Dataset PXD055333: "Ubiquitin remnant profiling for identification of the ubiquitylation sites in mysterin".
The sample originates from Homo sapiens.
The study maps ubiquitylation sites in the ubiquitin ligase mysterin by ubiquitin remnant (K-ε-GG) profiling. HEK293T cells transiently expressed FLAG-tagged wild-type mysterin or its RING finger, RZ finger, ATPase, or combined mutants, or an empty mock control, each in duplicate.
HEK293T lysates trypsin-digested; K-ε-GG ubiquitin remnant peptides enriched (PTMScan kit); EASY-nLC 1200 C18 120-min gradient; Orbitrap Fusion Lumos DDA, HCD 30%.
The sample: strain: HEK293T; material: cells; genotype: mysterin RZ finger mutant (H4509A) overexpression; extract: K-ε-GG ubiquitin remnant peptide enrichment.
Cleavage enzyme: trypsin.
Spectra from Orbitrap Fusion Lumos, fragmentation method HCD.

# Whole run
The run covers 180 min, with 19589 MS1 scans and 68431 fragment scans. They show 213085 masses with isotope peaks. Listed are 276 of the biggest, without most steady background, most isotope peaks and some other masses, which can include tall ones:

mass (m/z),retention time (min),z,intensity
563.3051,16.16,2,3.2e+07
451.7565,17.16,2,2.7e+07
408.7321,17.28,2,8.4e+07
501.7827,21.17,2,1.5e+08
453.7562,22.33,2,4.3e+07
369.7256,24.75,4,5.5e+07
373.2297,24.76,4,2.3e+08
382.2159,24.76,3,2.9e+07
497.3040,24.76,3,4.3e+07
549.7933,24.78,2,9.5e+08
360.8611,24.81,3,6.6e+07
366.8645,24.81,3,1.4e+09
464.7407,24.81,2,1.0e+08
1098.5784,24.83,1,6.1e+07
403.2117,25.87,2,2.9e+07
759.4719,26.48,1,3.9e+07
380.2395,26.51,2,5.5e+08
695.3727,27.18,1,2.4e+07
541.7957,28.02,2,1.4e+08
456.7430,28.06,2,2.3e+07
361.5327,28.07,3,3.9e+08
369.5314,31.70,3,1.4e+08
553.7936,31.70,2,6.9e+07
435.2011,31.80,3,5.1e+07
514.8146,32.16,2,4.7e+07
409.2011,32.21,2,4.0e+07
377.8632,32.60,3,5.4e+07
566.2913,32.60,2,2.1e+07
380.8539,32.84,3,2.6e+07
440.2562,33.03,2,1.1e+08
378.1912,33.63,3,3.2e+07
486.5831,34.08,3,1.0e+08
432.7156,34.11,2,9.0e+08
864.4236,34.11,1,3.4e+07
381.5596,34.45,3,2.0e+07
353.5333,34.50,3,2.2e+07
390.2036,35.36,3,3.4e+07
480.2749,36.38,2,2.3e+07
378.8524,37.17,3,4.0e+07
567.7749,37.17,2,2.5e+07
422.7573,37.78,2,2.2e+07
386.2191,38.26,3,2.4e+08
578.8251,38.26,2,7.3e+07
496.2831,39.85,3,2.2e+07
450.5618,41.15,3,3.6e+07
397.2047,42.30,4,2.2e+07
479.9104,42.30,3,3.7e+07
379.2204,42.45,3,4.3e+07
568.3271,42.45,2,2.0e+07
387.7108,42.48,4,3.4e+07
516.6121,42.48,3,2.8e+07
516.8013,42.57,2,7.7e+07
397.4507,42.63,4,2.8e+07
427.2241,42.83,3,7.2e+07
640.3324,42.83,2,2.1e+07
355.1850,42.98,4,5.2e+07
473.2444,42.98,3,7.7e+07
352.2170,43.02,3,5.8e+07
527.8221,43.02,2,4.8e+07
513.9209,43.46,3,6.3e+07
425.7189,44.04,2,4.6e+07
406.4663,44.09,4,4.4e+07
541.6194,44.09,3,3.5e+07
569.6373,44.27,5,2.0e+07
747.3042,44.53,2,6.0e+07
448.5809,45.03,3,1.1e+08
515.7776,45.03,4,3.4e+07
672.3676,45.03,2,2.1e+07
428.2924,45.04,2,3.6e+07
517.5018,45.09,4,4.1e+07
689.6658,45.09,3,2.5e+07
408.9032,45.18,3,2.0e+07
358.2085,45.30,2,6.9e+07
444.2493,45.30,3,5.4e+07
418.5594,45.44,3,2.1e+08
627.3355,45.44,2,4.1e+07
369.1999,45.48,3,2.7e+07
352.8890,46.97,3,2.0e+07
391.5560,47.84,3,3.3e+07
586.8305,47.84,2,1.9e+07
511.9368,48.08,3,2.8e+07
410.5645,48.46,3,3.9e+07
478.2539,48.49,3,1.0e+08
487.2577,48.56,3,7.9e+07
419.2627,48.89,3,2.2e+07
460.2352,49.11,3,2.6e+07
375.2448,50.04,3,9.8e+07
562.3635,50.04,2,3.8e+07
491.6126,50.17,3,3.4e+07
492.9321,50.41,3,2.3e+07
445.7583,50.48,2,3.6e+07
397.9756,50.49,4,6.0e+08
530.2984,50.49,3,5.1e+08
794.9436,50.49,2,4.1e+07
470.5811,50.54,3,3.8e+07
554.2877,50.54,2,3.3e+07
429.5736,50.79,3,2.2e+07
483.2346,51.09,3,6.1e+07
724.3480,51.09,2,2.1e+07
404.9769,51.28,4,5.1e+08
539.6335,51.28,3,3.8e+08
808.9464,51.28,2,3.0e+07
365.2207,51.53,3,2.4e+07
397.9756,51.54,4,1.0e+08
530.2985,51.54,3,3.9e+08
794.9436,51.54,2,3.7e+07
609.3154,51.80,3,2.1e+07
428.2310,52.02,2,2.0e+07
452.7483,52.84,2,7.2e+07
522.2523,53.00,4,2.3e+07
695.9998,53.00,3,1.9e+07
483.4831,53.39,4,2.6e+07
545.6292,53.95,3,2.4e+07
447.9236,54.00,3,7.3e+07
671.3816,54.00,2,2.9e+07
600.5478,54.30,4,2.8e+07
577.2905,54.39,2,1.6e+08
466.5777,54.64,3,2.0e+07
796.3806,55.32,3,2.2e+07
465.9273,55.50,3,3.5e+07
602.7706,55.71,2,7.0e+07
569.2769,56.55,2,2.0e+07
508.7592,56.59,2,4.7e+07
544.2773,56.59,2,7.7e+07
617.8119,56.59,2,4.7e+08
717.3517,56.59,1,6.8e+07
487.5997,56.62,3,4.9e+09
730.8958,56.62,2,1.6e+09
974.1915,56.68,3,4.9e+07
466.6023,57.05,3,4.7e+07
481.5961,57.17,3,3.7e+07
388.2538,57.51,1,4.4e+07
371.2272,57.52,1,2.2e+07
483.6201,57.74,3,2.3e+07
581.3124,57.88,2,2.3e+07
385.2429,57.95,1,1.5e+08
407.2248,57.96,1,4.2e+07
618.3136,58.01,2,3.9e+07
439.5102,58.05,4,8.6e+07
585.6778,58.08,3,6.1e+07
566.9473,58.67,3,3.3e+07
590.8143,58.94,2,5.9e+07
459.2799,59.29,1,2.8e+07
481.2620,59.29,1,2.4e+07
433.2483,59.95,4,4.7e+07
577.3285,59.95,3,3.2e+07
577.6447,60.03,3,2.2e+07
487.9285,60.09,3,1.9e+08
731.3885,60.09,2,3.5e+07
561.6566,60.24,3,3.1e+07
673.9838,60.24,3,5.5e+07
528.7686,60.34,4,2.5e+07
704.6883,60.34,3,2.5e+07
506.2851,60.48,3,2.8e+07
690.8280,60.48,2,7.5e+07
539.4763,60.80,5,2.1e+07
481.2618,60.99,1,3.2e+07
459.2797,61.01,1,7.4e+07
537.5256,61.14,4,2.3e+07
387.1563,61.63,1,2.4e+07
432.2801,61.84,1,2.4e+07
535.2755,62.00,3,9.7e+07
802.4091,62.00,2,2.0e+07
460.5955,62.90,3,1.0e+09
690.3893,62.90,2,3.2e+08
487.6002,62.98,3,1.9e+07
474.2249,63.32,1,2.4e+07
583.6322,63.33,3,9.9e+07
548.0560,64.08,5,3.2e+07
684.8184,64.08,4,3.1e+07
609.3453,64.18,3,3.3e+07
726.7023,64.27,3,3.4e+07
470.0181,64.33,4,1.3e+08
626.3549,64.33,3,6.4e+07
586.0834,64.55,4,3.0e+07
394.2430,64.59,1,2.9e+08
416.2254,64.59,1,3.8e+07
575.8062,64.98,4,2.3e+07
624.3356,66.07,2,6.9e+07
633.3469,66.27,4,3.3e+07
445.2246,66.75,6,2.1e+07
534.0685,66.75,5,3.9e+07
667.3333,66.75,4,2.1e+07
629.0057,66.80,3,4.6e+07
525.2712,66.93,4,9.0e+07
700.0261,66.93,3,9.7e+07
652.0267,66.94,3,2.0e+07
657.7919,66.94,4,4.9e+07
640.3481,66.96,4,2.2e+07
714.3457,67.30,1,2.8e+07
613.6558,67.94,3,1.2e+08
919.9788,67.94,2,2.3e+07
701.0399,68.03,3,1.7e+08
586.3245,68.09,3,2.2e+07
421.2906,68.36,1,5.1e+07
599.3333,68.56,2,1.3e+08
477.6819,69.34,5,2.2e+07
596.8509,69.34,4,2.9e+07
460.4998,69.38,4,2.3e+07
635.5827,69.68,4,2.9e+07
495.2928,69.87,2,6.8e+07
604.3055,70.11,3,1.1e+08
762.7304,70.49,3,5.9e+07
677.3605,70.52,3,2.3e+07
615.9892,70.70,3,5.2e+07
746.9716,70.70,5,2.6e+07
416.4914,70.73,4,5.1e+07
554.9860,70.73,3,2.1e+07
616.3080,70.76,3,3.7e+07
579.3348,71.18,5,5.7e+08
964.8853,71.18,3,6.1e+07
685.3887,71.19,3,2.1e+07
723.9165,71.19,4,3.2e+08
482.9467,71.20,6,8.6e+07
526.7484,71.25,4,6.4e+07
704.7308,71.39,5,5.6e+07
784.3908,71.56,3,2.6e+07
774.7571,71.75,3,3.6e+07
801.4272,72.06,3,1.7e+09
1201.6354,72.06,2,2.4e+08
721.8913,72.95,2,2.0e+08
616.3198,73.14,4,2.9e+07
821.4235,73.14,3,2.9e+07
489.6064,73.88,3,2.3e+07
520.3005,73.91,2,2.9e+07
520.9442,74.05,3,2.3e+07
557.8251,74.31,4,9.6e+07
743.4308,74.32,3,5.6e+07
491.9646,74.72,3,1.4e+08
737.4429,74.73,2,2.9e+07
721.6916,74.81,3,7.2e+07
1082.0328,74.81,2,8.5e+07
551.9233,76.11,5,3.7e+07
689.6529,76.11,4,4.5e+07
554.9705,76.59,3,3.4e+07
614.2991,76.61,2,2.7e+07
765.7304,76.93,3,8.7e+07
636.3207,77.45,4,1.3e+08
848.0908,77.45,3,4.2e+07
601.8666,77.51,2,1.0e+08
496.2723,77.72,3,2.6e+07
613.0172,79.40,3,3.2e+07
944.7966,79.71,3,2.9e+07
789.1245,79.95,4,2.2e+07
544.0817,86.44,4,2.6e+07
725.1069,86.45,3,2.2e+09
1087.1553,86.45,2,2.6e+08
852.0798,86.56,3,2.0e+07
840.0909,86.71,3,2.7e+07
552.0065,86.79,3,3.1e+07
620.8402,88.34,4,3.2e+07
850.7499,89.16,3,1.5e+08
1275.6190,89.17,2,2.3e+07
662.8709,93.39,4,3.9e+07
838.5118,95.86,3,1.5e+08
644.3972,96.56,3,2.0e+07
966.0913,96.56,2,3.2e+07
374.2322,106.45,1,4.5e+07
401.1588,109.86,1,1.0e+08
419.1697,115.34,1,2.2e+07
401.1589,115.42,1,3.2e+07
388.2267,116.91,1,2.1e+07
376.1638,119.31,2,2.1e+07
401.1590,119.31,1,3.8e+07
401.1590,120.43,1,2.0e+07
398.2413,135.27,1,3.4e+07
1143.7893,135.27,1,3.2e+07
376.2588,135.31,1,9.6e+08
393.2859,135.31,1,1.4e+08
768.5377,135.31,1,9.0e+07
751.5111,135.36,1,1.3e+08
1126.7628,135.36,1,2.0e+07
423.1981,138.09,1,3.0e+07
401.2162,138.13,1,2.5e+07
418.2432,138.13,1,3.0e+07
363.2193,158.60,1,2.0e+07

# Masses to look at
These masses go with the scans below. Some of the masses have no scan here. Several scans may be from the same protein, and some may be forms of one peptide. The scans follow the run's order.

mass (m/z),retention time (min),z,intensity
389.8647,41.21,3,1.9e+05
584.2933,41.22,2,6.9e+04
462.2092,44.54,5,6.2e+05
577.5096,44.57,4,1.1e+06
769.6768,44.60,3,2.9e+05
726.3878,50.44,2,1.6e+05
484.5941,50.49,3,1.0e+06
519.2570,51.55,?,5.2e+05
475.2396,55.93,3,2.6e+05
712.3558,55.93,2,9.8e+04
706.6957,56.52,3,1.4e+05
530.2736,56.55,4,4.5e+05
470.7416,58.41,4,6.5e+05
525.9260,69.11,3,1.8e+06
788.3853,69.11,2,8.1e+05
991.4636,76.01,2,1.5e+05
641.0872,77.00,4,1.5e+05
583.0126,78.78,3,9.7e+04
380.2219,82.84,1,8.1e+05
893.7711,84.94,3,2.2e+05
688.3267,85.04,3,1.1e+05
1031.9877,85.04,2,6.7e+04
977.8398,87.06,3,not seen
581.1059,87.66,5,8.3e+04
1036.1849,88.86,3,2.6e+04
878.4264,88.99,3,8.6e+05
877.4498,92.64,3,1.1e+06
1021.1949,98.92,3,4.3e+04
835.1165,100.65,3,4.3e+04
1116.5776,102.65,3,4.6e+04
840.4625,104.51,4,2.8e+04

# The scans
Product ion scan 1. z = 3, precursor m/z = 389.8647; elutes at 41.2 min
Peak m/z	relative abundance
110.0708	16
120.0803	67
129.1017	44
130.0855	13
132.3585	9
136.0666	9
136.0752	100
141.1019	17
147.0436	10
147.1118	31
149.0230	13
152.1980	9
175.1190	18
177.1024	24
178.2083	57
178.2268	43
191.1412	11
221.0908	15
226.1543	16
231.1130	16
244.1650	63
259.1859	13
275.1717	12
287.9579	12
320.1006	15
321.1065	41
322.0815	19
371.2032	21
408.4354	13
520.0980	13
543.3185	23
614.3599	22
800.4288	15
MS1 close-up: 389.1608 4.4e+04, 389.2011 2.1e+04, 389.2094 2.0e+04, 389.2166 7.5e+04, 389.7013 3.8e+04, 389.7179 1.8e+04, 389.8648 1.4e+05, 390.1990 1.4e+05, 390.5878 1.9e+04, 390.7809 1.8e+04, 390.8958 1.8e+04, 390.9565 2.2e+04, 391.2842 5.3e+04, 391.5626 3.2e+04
Proposed sequence: YGFGEAGK(gg)PK (confidence 99%)
Protein: Peptidyl-prolyl cis-trans isomerase FKBP5 (FKBP5, Q13451)
Matched peaks: imm(F) = 120.0803, y1-H2O = 129.1017, y1-NH3 = 130.0855, imm(Y) = 136.0752, y1 = 147.1118, b2 = 221.0908, y2-H2O = 226.1543, y2 = 244.1650, internal-AGK(gg) = 371.2032, y4 = 543.3185, y5 = 614.3599, y7 = 800.4288

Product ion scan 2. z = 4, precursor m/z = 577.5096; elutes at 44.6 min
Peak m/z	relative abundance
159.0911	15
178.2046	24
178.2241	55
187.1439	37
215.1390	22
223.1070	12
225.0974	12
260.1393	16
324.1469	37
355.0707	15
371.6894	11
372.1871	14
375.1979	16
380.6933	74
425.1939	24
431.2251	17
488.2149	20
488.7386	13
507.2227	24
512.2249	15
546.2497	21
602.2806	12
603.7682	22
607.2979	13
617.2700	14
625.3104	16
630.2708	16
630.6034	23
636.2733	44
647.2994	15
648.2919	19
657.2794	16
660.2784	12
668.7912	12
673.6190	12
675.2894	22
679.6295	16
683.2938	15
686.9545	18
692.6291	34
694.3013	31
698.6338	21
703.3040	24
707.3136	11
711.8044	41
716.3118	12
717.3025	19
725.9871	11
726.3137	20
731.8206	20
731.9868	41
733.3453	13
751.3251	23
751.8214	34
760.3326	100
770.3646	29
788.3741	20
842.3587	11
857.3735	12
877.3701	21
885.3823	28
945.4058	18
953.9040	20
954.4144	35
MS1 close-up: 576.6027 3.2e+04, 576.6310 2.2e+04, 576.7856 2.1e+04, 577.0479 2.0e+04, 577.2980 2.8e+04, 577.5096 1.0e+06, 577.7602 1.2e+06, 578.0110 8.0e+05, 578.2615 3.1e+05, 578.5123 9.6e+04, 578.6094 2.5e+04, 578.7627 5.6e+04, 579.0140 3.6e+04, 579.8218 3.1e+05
Proposed sequence: LTWHSYPSEDDDKKDDK(gg)N (confidence 85%) or LTWHSYPSEDDDKK(gg)DDKN (confidence 5%)
The fragments leave the site open.
Protein: Chromobox protein homolog 1 (CBX1, P83916)
Matched peaks, taking the likeliest candidate: imm(W) = 159.0911, a2 = 187.1439, b2 = 215.1390, internal-HS = 225.0974, internal-WH = 324.1469, y2 = 375.1979, internal-TWH = 425.1939, y6^2 = 431.2251, y7^2 = 488.7386, y12^3 = 507.2227, internal-TWHS = 512.2249, y8^2 = 546.2497, y9^2 = 603.7682, b5-H2O = 607.2979, b5 = 625.3104, y15^3 = 636.2733, b11-H2O^2 = 657.2794, y11^2 = 711.8044, y5-NH3 = 716.3118, y17^3 = 731.9868, y5 = 733.3453, y12-H2O^2 = 751.3251, y12-NH3^2 = 751.8214, y12^2 = 760.3326, b6-H2O = 770.3646, b6 = 788.3741, y14^2 = 885.3823, y15-NH3^2 = 945.4058, y15^2 = 953.9040

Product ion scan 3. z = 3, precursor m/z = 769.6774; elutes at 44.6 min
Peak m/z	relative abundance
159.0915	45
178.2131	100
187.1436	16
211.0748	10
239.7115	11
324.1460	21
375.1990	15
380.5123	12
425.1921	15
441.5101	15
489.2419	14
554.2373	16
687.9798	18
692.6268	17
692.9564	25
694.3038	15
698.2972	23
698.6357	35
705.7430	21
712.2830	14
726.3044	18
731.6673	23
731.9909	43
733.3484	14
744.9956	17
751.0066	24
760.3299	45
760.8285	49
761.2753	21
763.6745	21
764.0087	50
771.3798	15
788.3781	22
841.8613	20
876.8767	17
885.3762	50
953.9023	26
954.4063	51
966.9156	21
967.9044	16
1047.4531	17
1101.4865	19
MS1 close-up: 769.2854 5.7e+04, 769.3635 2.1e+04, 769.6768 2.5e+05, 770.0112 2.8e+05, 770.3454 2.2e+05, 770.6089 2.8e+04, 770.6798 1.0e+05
The same neutral mass as scan 2, at another charge and at about the same time. Recurring here: scan 2's b6, y2, y5, y12^2, y14^2 and y15^2.
Proposed sequence: LTWHSYPSEDDDKKDDK(gg)N (confidence 90%)
Protein: Chromobox protein homolog 1 (CBX1, P83916)
Matched peaks: imm(W) = 159.0915, a2 = 187.1436, y2 = 375.1990, internal-TWH = 425.1921, y16^3 = 698.2972, y16^3 M+1 = 698.6357, y5 = 733.3484, y12^2 = 760.3299, y12^2 M+1 = 760.8285, parent-H2O^3 = 763.6745, parent-NH3^3 = 764.0087, b6 = 788.3781, y13^2 = 841.8613, y14^2 = 885.3762, y15^2 = 953.9023, y15^2 M+1 = 954.4063, b16^2 = 966.9156

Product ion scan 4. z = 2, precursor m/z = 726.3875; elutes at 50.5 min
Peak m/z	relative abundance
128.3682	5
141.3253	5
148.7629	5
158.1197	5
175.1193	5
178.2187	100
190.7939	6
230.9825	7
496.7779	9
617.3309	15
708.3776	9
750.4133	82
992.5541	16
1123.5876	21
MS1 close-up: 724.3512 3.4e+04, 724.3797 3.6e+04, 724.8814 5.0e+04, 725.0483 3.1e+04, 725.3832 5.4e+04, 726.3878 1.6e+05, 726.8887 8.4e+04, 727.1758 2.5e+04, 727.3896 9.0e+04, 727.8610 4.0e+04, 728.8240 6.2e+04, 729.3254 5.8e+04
Proposed sequence: LSQMK(gg)PTYLTR (confidence 90%)
Protein: Kelch-like protein 11 (KLHL11, Q9NVR0)
Matched peaks: y1 = 175.1193, y7^2 = 496.7779, y9-H2O^2 = 617.3309, y6 = 750.4133, y7 = 992.5541, y8 = 1123.5876

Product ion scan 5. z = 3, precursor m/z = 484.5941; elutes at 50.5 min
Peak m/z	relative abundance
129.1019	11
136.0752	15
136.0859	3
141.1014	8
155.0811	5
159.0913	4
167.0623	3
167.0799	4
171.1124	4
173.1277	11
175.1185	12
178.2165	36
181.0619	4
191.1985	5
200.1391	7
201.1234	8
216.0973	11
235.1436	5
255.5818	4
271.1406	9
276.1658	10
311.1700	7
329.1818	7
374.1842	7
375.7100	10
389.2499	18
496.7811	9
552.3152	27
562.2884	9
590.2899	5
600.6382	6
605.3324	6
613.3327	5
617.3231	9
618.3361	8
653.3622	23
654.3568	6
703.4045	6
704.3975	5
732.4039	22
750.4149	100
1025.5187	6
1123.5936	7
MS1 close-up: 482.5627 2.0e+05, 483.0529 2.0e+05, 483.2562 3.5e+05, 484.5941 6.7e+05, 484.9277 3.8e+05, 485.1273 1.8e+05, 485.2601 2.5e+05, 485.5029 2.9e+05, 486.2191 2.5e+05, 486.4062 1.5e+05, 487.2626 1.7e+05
Same neutral mass as scan 4, in a different charge state and at about the same time. The peaks in common include that scan's y1, y6, y7^2 and y8.
Proposed sequence: LSQMK(gg)PTYLTR (confidence 99%)
Protein: Kelch-like protein 11 (KLHL11, Q9NVR0)
Matched peaks: imm(Y) = 136.0752, a2 = 173.1277, y1 = 175.1185, b2 = 201.1234, internal-SQ = 216.0973, y2 = 276.1658, b3-H2O = 311.1700, b3 = 329.1818, internal-MK(gg) = 374.1842, y6^2 = 375.7100, y3 = 389.2499, y7^2 = 496.7811, y4 = 552.3152, y9-H2O^2 = 617.3231, y5 = 653.3622, y6-H2O = 732.4039, y6 = 750.4149, y8 = 1123.5936

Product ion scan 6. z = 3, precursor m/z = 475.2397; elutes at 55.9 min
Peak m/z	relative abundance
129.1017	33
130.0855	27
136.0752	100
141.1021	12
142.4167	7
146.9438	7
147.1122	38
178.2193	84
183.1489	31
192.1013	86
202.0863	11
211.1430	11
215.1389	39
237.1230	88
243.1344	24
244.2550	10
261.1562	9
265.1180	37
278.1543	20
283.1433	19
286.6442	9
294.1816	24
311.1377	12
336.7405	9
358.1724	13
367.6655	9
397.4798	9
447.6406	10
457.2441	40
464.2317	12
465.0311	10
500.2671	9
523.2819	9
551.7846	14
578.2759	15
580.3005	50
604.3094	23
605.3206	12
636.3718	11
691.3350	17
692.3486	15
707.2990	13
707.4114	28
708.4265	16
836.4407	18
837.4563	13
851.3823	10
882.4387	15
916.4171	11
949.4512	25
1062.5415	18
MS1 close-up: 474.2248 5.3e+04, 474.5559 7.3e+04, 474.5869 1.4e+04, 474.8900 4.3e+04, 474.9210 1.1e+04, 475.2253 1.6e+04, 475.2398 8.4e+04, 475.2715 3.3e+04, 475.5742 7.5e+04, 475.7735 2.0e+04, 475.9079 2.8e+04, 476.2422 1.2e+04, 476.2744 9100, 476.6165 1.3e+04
Proposed sequence: YTPLK(gg)ENWMK (confidence 99%)
Protein: RNA-binding protein PNO1 (PNO1, Q9NRX1)
Matched peaks: y1-H2O = 129.1017, y1-NH3 = 130.0855, imm(Y) = 136.0752, y1 = 147.1122, a2 = 237.1230, b2 = 265.1180, y2 = 278.1543, b4-H2O = 457.2441, y3 = 464.2317, y4 = 578.2759, y8^2 = 580.3005, y6 = 949.4512, y7 = 1062.5415

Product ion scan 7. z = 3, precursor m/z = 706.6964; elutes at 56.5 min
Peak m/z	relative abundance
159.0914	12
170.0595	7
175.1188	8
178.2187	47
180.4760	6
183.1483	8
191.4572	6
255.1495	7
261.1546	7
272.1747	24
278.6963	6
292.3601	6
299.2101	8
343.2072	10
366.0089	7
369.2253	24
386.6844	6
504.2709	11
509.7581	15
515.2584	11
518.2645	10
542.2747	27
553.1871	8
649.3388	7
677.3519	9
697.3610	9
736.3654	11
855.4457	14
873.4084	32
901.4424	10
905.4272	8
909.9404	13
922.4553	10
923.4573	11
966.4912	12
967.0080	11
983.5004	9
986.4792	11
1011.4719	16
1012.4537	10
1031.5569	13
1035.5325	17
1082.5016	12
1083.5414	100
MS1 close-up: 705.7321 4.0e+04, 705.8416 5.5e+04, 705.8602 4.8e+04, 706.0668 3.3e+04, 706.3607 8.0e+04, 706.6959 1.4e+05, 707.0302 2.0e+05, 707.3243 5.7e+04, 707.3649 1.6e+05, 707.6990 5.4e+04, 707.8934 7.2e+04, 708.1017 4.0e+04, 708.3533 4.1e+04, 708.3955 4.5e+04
Proposed sequence: WLEK(gg)NHIPITEQGDAPR (confidence 99%)
Protein: Gem-associated protein 6 (GEMIN6, Q8WXD5)
Matched peaks: imm(W) = 159.0914, y1 = 175.1188, y2-NH3 = 255.1495, y2 = 272.1747, y3 = 343.2072, y7^2 = 386.6844, b7-NH3^2 = 509.7581, y5 = 515.2584, b7^2 = 518.2645, y10^2 = 542.2747, y8 = 873.4084, y15-NH3^2 = 901.4424, b6-NH3 = 905.4272, y15^2 = 909.9404, b6 = 922.4553, b6 M+1 = 923.4573, y16^2 = 966.4912, y9 = 986.4792, b7 = 1035.5325, y10 = 1083.5414

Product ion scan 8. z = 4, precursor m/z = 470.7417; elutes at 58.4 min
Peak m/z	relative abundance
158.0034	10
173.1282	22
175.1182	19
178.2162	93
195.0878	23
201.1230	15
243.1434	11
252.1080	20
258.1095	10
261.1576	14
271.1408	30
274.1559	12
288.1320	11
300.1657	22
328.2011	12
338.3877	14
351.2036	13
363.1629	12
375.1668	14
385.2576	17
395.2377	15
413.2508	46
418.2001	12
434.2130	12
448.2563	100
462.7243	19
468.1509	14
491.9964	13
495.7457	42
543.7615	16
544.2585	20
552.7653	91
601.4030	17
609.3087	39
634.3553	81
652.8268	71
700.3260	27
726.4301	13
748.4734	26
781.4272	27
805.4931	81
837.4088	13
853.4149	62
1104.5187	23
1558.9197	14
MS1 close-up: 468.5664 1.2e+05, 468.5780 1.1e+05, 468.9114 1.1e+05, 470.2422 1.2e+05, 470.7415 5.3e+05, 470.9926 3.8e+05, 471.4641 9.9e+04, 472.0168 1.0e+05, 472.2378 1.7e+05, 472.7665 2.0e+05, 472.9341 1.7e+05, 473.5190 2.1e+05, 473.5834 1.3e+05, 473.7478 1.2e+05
Proposed sequence: GK(gg)LYSIGGHGNFSPGFK (confidence 99%)
Protein: Kelch-like protein 11 (KLHL11, Q9NVR0)
Matched peaks: internal-SI-CO = 173.1282, internal-GH = 195.0878, internal-SI = 201.1230, internal-GGH = 252.1080, b2 = 300.1657, y3 = 351.2036, a3 = 385.2576, b3-H2O = 395.2377, b3 = 413.2508, y4 = 448.2563, y9^2 = 495.7457, y11-H2O^2 = 543.7615, y11-NH3^2 = 544.2585, y11^2 = 552.7653, y12^2 = 609.3087, y13^2 = 652.8268, y8 = 853.4149, y11 = 1104.5187

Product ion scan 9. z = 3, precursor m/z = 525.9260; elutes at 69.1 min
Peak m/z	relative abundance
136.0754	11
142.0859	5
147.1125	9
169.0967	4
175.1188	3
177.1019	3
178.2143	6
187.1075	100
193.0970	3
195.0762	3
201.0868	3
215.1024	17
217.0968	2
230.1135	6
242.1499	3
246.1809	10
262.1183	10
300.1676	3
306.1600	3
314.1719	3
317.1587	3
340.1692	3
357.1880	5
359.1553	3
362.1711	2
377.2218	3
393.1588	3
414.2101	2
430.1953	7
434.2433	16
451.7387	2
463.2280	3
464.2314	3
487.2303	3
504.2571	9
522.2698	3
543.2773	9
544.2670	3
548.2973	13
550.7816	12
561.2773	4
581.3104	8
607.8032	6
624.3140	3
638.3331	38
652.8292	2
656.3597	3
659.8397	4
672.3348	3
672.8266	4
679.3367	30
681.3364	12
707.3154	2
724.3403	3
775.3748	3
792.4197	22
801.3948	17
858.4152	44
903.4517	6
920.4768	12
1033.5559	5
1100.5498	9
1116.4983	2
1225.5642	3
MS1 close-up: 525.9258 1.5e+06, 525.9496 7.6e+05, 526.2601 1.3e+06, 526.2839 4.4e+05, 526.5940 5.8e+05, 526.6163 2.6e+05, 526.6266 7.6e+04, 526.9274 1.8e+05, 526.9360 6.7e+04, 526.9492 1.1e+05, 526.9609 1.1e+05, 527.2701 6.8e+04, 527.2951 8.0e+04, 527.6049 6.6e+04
Proposed sequence: DVFNK(gg)GYGFGMVK (confidence 99%)
Protein: Non-selective voltage-gated ion channel VDAC3 (VDAC3, Q9Y277)
Matched peaks: imm(Y) = 136.0754, y1 = 147.1125, a2 = 187.1075, b2 = 215.1024, y2 = 246.1809, internal-FN = 262.1183, internal-K(gg)G = 300.1676, internal-NK(gg) = 357.1880, b3 = 362.1711, y3 = 377.2218, internal-GFGM = 393.1588, internal-NK(gg)G = 414.2101, y4 = 434.2433, internal-K(gg)GY = 463.2280, internal-FNK(gg) = 504.2571, y9^2 = 550.7816, internal-FNK(gg)G = 561.2773, y5 = 581.3104, y10^2 = 607.8032, y6 = 638.3331, y11-NH3^2 = 672.8266, y11^2 = 681.3364, b6 = 775.3748, y7 = 801.3948, y8 = 858.4152, y9 = 1100.5498

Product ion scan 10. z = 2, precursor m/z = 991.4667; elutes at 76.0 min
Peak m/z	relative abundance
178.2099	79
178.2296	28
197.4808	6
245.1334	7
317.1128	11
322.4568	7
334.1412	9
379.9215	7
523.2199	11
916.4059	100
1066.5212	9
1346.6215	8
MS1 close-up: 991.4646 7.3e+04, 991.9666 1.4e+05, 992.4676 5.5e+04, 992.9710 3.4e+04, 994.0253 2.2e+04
Proposed sequence: IMYDLTSK(gg)PPGTTEWE (confidence 90%)
Protein: GMP synthase [glutamine-hydrolyzing] (GMPS, P49915)
Matched peaks: b2 = 245.1334, y2 = 334.1412, b4 = 523.2199, y8 = 916.4059, b8 = 1066.5212, y11 = 1346.6215

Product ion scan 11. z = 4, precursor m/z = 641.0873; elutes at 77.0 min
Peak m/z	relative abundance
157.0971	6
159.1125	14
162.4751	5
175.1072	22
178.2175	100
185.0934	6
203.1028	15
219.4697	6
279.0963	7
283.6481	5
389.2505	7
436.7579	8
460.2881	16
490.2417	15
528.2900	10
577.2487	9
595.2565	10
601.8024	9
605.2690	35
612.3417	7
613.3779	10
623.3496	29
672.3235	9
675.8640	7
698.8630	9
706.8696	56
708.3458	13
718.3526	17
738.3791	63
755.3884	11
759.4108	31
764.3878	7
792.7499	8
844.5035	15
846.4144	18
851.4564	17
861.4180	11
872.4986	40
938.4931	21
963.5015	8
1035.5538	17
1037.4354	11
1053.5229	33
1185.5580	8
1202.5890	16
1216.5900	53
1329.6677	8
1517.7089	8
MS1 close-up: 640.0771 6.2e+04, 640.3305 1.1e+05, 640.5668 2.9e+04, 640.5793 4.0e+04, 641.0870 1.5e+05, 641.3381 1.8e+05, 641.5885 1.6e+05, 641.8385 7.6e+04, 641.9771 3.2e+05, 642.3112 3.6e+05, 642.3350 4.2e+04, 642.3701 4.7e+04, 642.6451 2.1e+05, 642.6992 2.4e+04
Proposed sequence: SVTRPAFLYNPLNK(gg)QIDWER (confidence 99%)
Protein: UPF0690 protein C1orf52 (C1orf52, Q8N6N3)
Matched peaks: a2 = 159.1125, b8^2 = 436.7579, y3 = 490.2417, y8^2 = 601.8024, y4 = 605.2690, b6 = 612.3417, y10^2 = 706.8696, y5 = 718.3526, y11-NH3^2 = 755.3884, b7 = 759.4108, a8 = 844.5035, y6 = 846.4144, b8 = 872.4986, b9 = 1035.5538, y8-NH3 = 1185.5580, y8 = 1202.5890

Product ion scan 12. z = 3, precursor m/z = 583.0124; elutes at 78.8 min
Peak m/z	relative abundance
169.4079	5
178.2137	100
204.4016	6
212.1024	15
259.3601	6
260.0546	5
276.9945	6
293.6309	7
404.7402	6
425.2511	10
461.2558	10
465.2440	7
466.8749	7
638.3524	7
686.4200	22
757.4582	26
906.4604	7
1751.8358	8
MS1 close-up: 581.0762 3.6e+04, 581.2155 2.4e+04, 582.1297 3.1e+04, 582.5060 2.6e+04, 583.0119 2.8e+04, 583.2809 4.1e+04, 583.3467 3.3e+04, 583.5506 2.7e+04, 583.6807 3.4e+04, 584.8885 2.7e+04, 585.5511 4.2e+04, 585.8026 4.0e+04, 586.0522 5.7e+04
Proposed sequence: HDVIK(gg)GLLATSLLPR (confidence 60%)
Protein: RNA polymerase II-associated protein 1 (RPAP1, Q9BWH6), if the peptide is right
Matched peaks: b4 = 465.2440, y6 = 686.4200, y7 = 757.4582

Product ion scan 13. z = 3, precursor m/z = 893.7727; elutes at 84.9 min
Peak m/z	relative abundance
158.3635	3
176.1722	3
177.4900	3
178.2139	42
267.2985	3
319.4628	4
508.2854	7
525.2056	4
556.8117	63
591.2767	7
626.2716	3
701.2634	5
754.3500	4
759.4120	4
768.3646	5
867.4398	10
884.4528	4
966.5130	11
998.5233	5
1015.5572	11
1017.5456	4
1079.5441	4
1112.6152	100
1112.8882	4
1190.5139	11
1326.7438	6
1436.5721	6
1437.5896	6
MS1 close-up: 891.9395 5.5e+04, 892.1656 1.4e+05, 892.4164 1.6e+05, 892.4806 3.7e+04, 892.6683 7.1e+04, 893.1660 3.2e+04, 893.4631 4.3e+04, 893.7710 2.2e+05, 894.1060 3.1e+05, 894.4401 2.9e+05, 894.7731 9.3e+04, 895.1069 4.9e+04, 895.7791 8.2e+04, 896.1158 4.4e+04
Proposed sequence: AAGYDLYSAYDYTIPPMEK(gg)AVVK (confidence 65%) or AAGYDLYSAYDYTIPPMEKAVVK(gg) (confidence 25%)
The fragments leave the site open.
Protein: Deoxyuridine 5'-triphosphate nucleotidohydrolase, mitochondrial (DUT, P33316)
Matched peaks, taking the likeliest candidate: y8^2 = 508.2854, y9^2 = 556.8117, b6 = 591.2767, b7 = 754.3500, y14^2 = 884.4528, y8-NH3 = 998.5233, y8 = 1015.5572, y9 = 1112.6152, b11 = 1190.5139, y11 = 1326.7438

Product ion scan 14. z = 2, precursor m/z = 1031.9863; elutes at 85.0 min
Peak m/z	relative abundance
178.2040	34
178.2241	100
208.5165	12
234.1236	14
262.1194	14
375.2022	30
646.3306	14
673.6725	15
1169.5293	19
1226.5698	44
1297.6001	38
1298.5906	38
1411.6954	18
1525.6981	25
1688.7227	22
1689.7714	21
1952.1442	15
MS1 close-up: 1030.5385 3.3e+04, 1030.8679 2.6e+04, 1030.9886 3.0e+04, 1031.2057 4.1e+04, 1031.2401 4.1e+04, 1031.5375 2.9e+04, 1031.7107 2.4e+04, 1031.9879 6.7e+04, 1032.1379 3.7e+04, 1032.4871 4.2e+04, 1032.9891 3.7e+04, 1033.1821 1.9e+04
Proposed sequence: NFLYDIAGC(cam)SGTFTVQNR (confidence 90%)
Protein: GMP synthase [glutamine-hydrolyzing] (GMPS, P49915)
Matched peaks: a2 = 234.1236, b2 = 262.1194, b3 = 375.2022, y10 = 1169.5293, y11 = 1226.5698, y12 = 1297.6001, y14 = 1525.6981

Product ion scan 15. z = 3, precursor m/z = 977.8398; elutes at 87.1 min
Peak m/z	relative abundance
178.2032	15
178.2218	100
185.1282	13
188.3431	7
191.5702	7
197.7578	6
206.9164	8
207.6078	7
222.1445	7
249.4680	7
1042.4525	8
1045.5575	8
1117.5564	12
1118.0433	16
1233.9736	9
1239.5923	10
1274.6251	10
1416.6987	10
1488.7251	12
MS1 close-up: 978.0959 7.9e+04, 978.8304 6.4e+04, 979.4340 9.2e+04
Proposed sequence: no confident match

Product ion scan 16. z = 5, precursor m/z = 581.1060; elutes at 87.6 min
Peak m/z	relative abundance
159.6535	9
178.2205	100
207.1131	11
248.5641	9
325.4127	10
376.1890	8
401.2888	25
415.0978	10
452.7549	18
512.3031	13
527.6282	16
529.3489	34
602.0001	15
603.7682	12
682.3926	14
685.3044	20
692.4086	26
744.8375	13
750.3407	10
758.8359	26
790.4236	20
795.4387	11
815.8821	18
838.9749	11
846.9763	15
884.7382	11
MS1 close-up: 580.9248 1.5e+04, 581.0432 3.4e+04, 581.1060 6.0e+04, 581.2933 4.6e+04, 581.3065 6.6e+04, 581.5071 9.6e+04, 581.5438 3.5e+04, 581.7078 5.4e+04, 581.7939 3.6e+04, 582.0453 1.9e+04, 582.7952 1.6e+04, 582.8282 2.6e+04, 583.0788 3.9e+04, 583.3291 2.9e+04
Proposed sequence: LDDLFLESFEITDVK(gg)PLKGDHLSR (confidence 30%) or LDDLFLESFEITDVKPLK(gg)GDHLSR (confidence 25%)
The fragments leave the site open.
Protein: RNA-binding protein PNO1 (PNO1, Q9NRX1), if the peptide is right
Matched peaks, taking the likeliest candidate: y4 = 512.3031, y11^2 = 682.3926, y13^2 = 790.4236, y14^2 = 846.9763

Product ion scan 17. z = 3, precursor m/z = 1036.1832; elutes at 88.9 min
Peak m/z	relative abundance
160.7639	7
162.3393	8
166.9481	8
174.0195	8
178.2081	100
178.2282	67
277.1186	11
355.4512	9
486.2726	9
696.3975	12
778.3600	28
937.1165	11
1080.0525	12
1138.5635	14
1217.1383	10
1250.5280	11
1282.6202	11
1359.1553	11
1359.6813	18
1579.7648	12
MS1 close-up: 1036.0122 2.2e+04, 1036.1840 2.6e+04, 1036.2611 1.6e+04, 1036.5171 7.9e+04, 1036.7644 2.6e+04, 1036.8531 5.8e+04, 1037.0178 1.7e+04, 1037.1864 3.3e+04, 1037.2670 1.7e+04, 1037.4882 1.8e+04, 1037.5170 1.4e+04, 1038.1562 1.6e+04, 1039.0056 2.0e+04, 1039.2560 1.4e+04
Proposed sequence: EFLPTSWSPVGAGPTPSLYK(gg)VPC(cam)ATAMK (confidence 60%)
Protein: RNA polymerase II-associated protein 1 (RPAP1, Q9BWH6), if the peptide is right
Matched peaks: b2 = 277.1186, y7 = 778.3600, y20^2 = 1080.0525, y10 = 1282.6202, y25^2 = 1359.1553

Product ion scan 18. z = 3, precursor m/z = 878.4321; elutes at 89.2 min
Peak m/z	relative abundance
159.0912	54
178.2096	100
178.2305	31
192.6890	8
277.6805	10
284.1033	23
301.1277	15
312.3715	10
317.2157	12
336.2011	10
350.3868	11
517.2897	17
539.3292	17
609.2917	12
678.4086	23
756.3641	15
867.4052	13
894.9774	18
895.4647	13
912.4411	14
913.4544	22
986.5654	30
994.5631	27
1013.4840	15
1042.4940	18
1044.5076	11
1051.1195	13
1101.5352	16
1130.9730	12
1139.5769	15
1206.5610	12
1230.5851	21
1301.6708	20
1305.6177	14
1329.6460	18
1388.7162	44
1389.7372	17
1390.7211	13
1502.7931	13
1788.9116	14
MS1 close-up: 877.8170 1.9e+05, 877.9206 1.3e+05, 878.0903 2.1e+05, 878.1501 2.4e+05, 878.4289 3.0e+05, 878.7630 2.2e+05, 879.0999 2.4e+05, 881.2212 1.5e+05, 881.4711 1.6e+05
Proposed sequence: WNTDNTLGTEISWENK(gg)LAEGLK (confidence 85%)
Protein: Non-selective voltage-gated ion channel VDAC3 (VDAC3, Q9Y277)
Matched peaks: imm(W) = 159.0912, b2-NH3 = 284.1033, b2 = 301.1277, y3 = 317.2157, y5 = 517.2897, y15^2 = 894.9774, y8 = 986.5654, y10 = 1301.6708, y11 = 1388.7162, y15 = 1788.9116

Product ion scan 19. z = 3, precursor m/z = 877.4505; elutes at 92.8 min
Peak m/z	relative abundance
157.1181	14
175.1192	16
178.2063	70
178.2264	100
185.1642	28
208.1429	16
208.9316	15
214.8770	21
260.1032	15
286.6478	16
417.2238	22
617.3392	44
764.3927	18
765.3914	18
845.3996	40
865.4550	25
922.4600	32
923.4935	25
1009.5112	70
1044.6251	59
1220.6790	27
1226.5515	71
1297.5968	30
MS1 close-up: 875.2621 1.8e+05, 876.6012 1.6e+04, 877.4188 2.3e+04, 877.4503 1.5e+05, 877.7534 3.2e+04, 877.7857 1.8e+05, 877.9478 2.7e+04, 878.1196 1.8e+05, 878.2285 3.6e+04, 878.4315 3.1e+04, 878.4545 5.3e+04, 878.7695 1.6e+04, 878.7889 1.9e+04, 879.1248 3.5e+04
Proposed sequence: VILK(gg)NFLYDIAGC(cam)SGTFTVQNR (confidence 90%)
Protein: GMP synthase [glutamine-hydrolyzing] (GMPS, P49915)
Matched peaks: y1 = 175.1192, a2 = 185.1642, y3 = 417.2238, y5 = 617.3392, y6 = 764.3927, y7 = 865.4550, y8 = 922.4600, y9 = 1009.5112, b9 = 1220.6790, y11 = 1226.5515, y12 = 1297.5968

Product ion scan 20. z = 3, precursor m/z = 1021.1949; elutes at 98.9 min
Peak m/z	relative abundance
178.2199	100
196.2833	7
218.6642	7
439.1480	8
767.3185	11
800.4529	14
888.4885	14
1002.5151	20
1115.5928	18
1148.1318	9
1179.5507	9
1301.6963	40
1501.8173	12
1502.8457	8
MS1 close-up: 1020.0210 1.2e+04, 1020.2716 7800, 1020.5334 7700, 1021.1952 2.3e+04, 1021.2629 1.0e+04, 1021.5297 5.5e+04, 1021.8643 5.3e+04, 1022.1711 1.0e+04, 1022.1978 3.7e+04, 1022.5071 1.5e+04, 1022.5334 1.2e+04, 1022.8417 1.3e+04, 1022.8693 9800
Proposed sequence: FMC(cam)SQLPNQVLK(gg)SISVIDSPGILSGEK (confidence 90%)
Protein: EH domain-containing protein 4 (EHD4, Q9H223)
Matched peaks: b3 = 439.1480, b6 = 767.3185, y8 = 800.4529, y10 = 1002.5151, y11 = 1115.5928, y21^2 = 1148.1318, y13 = 1301.6963, y15 = 1501.8173

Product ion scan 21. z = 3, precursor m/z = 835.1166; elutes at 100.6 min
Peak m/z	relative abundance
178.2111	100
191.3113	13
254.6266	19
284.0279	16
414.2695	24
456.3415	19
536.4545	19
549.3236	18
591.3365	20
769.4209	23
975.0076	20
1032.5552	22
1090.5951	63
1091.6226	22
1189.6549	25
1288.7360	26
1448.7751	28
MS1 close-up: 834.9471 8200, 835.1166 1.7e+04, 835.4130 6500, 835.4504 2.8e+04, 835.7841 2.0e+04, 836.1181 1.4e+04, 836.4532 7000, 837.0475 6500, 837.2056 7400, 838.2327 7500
Proposed sequence: TGLGLLQDSGLC(cam)VVADK(gg)LNFIR (confidence 90%)
Protein: DNA-directed RNA polymerase I subunit RPA2 (POLR1B, Q9H9Y6)
Matched peaks: y4 = 549.3236, y16^2 = 975.0076, y8 = 1090.5951, y9 = 1189.6549, y10 = 1288.7360, y11 = 1448.7751

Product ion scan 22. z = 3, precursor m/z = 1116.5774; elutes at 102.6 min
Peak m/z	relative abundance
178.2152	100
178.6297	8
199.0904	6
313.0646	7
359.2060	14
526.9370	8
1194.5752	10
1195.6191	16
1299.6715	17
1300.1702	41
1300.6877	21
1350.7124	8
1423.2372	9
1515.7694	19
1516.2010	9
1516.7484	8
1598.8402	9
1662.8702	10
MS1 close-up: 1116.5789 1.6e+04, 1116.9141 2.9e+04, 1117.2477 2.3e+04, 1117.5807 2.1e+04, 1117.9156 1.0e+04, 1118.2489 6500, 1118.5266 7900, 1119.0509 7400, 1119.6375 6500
Proposed sequence: MITAAYVPLPTYHNLFPDSMTATQLLVPSR (confidence 60%)
Protein: RNA-binding protein 39 (RBM39, Q14498), if the peptide is right
Matched peaks: y3 = 359.2060, y23^2 = 1299.6715, y23^2 M+1 = 1300.1702, y14 = 1515.7694, y15 = 1662.8702

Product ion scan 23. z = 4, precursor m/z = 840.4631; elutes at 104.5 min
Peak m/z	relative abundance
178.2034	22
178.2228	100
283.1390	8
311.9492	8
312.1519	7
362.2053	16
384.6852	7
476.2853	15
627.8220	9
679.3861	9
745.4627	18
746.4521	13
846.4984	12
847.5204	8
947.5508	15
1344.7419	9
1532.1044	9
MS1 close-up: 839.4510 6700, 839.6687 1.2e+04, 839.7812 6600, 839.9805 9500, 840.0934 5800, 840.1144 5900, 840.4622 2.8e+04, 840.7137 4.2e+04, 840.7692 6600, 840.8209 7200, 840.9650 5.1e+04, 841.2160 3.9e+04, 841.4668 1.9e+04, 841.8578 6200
Proposed sequence: VVYIFGPPVK(gg)EPPTDVTPTFLTTGVLSTLR (confidence 60%)
Protein: GMP synthase [glutamine-hydrolyzing] (GMPS, P49915), if the peptide is right
Matched peaks: b3 = 362.2053, y4 = 476.2853, b6 = 679.3861, y7 = 745.4627, y8 = 846.4984, y9 = 947.5508

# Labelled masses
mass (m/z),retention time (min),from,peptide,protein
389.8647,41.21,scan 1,YGFGEAGK(gg)PK,FKBP5
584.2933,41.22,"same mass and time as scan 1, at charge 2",YGFGEAGK(gg)PK,FKBP5
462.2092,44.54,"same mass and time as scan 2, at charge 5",LTWHSYPSEDDDKKDDK(gg)N (site uncertain),CBX1
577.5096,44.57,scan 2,LTWHSYPSEDDDKKDDK(gg)N (site uncertain),CBX1
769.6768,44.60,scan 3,LTWHSYPSEDDDKKDDK(gg)N,CBX1
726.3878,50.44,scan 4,LSQMK(gg)PTYLTR,KLHL11
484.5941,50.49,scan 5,LSQMK(gg)PTYLTR,KLHL11
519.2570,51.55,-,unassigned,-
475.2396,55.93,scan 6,YTPLK(gg)ENWMK,PNO1
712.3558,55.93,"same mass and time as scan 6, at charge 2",YTPLK(gg)ENWMK,PNO1
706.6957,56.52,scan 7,WLEK(gg)NHIPITEQGDAPR,GEMIN6
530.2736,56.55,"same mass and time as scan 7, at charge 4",WLEK(gg)NHIPITEQGDAPR,GEMIN6
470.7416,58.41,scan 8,GK(gg)LYSIGGHGNFSPGFK,KLHL11
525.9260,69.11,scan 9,DVFNK(gg)GYGFGMVK,VDAC3
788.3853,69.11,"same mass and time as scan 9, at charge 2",DVFNK(gg)GYGFGMVK,VDAC3
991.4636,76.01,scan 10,IMYDLTSK(gg)PPGTTEWE,GMPS
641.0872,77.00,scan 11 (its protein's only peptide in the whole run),SVTRPAFLYNPLNK(gg)QIDWER,C1orf52 (rests on one peptide)
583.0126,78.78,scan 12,HDVIK(gg)GLLATSLLPR (uncertain),"RPAP1, if the peptide is right"
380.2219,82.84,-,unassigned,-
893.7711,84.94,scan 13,AAGYDLYSAYDYTIPPMEK(gg)AVVK (site uncertain),DUT
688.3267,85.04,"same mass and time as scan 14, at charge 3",NFLYDIAGC(cam)SGTFTVQNR,GMPS
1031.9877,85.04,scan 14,NFLYDIAGC(cam)SGTFTVQNR,GMPS
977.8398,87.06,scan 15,unassigned,-
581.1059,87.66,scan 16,LDDLFLESFEITDVK(gg)PLKGDHLSR (only a guess),"PNO1, if the peptide is right"
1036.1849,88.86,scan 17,EFLPTSWSPVGAGPTPSLYK(gg)VPC(cam)ATAMK (uncertain),"RPAP1, if the peptide is right"
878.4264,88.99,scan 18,WNTDNTLGTEISWENK(gg)LAEGLK,VDAC3
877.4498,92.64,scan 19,VILK(gg)NFLYDIAGC(cam)SGTFTVQNR,GMPS
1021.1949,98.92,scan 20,FMC(cam)SQLPNQVLK(gg)SISVIDSPGILSGEK,EHD4
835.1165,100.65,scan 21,TGLGLLQDSGLC(cam)VVADK(gg)LNFIR,POLR1B
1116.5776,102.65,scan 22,MITAAYVPLPTYHNLFPDSMTATQLLVPSR (uncertain),"RBM39, if the peptide is right"
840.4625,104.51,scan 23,VVYIFGPPVK(gg)EPPTDVTPTFLTTGVLSTLR (uncertain),"GMPS, if the peptide is right"

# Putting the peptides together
- Scans 4, 5 and 8: 2 peptides of Kelch-like protein 11 (KLHL11, Q9NVR0). These scans cover residues 294-304 and 453-469 of its 708 residues.
- Scans 9 and 18: 2 peptides of Non-selective voltage-gated ion channel VDAC3 (VDAC3, Q9Y277). These scans cover residues 16-28 and 75-96 of its 283 residues.
- Scans 10, 14 and 19: 3 peptides of GMP synthase [glutamine-hydrolyzing] (GMPS, P49915). These scans cover residues 201-222 and 678-693 of its 693 residues. Scan 23 may belong here too.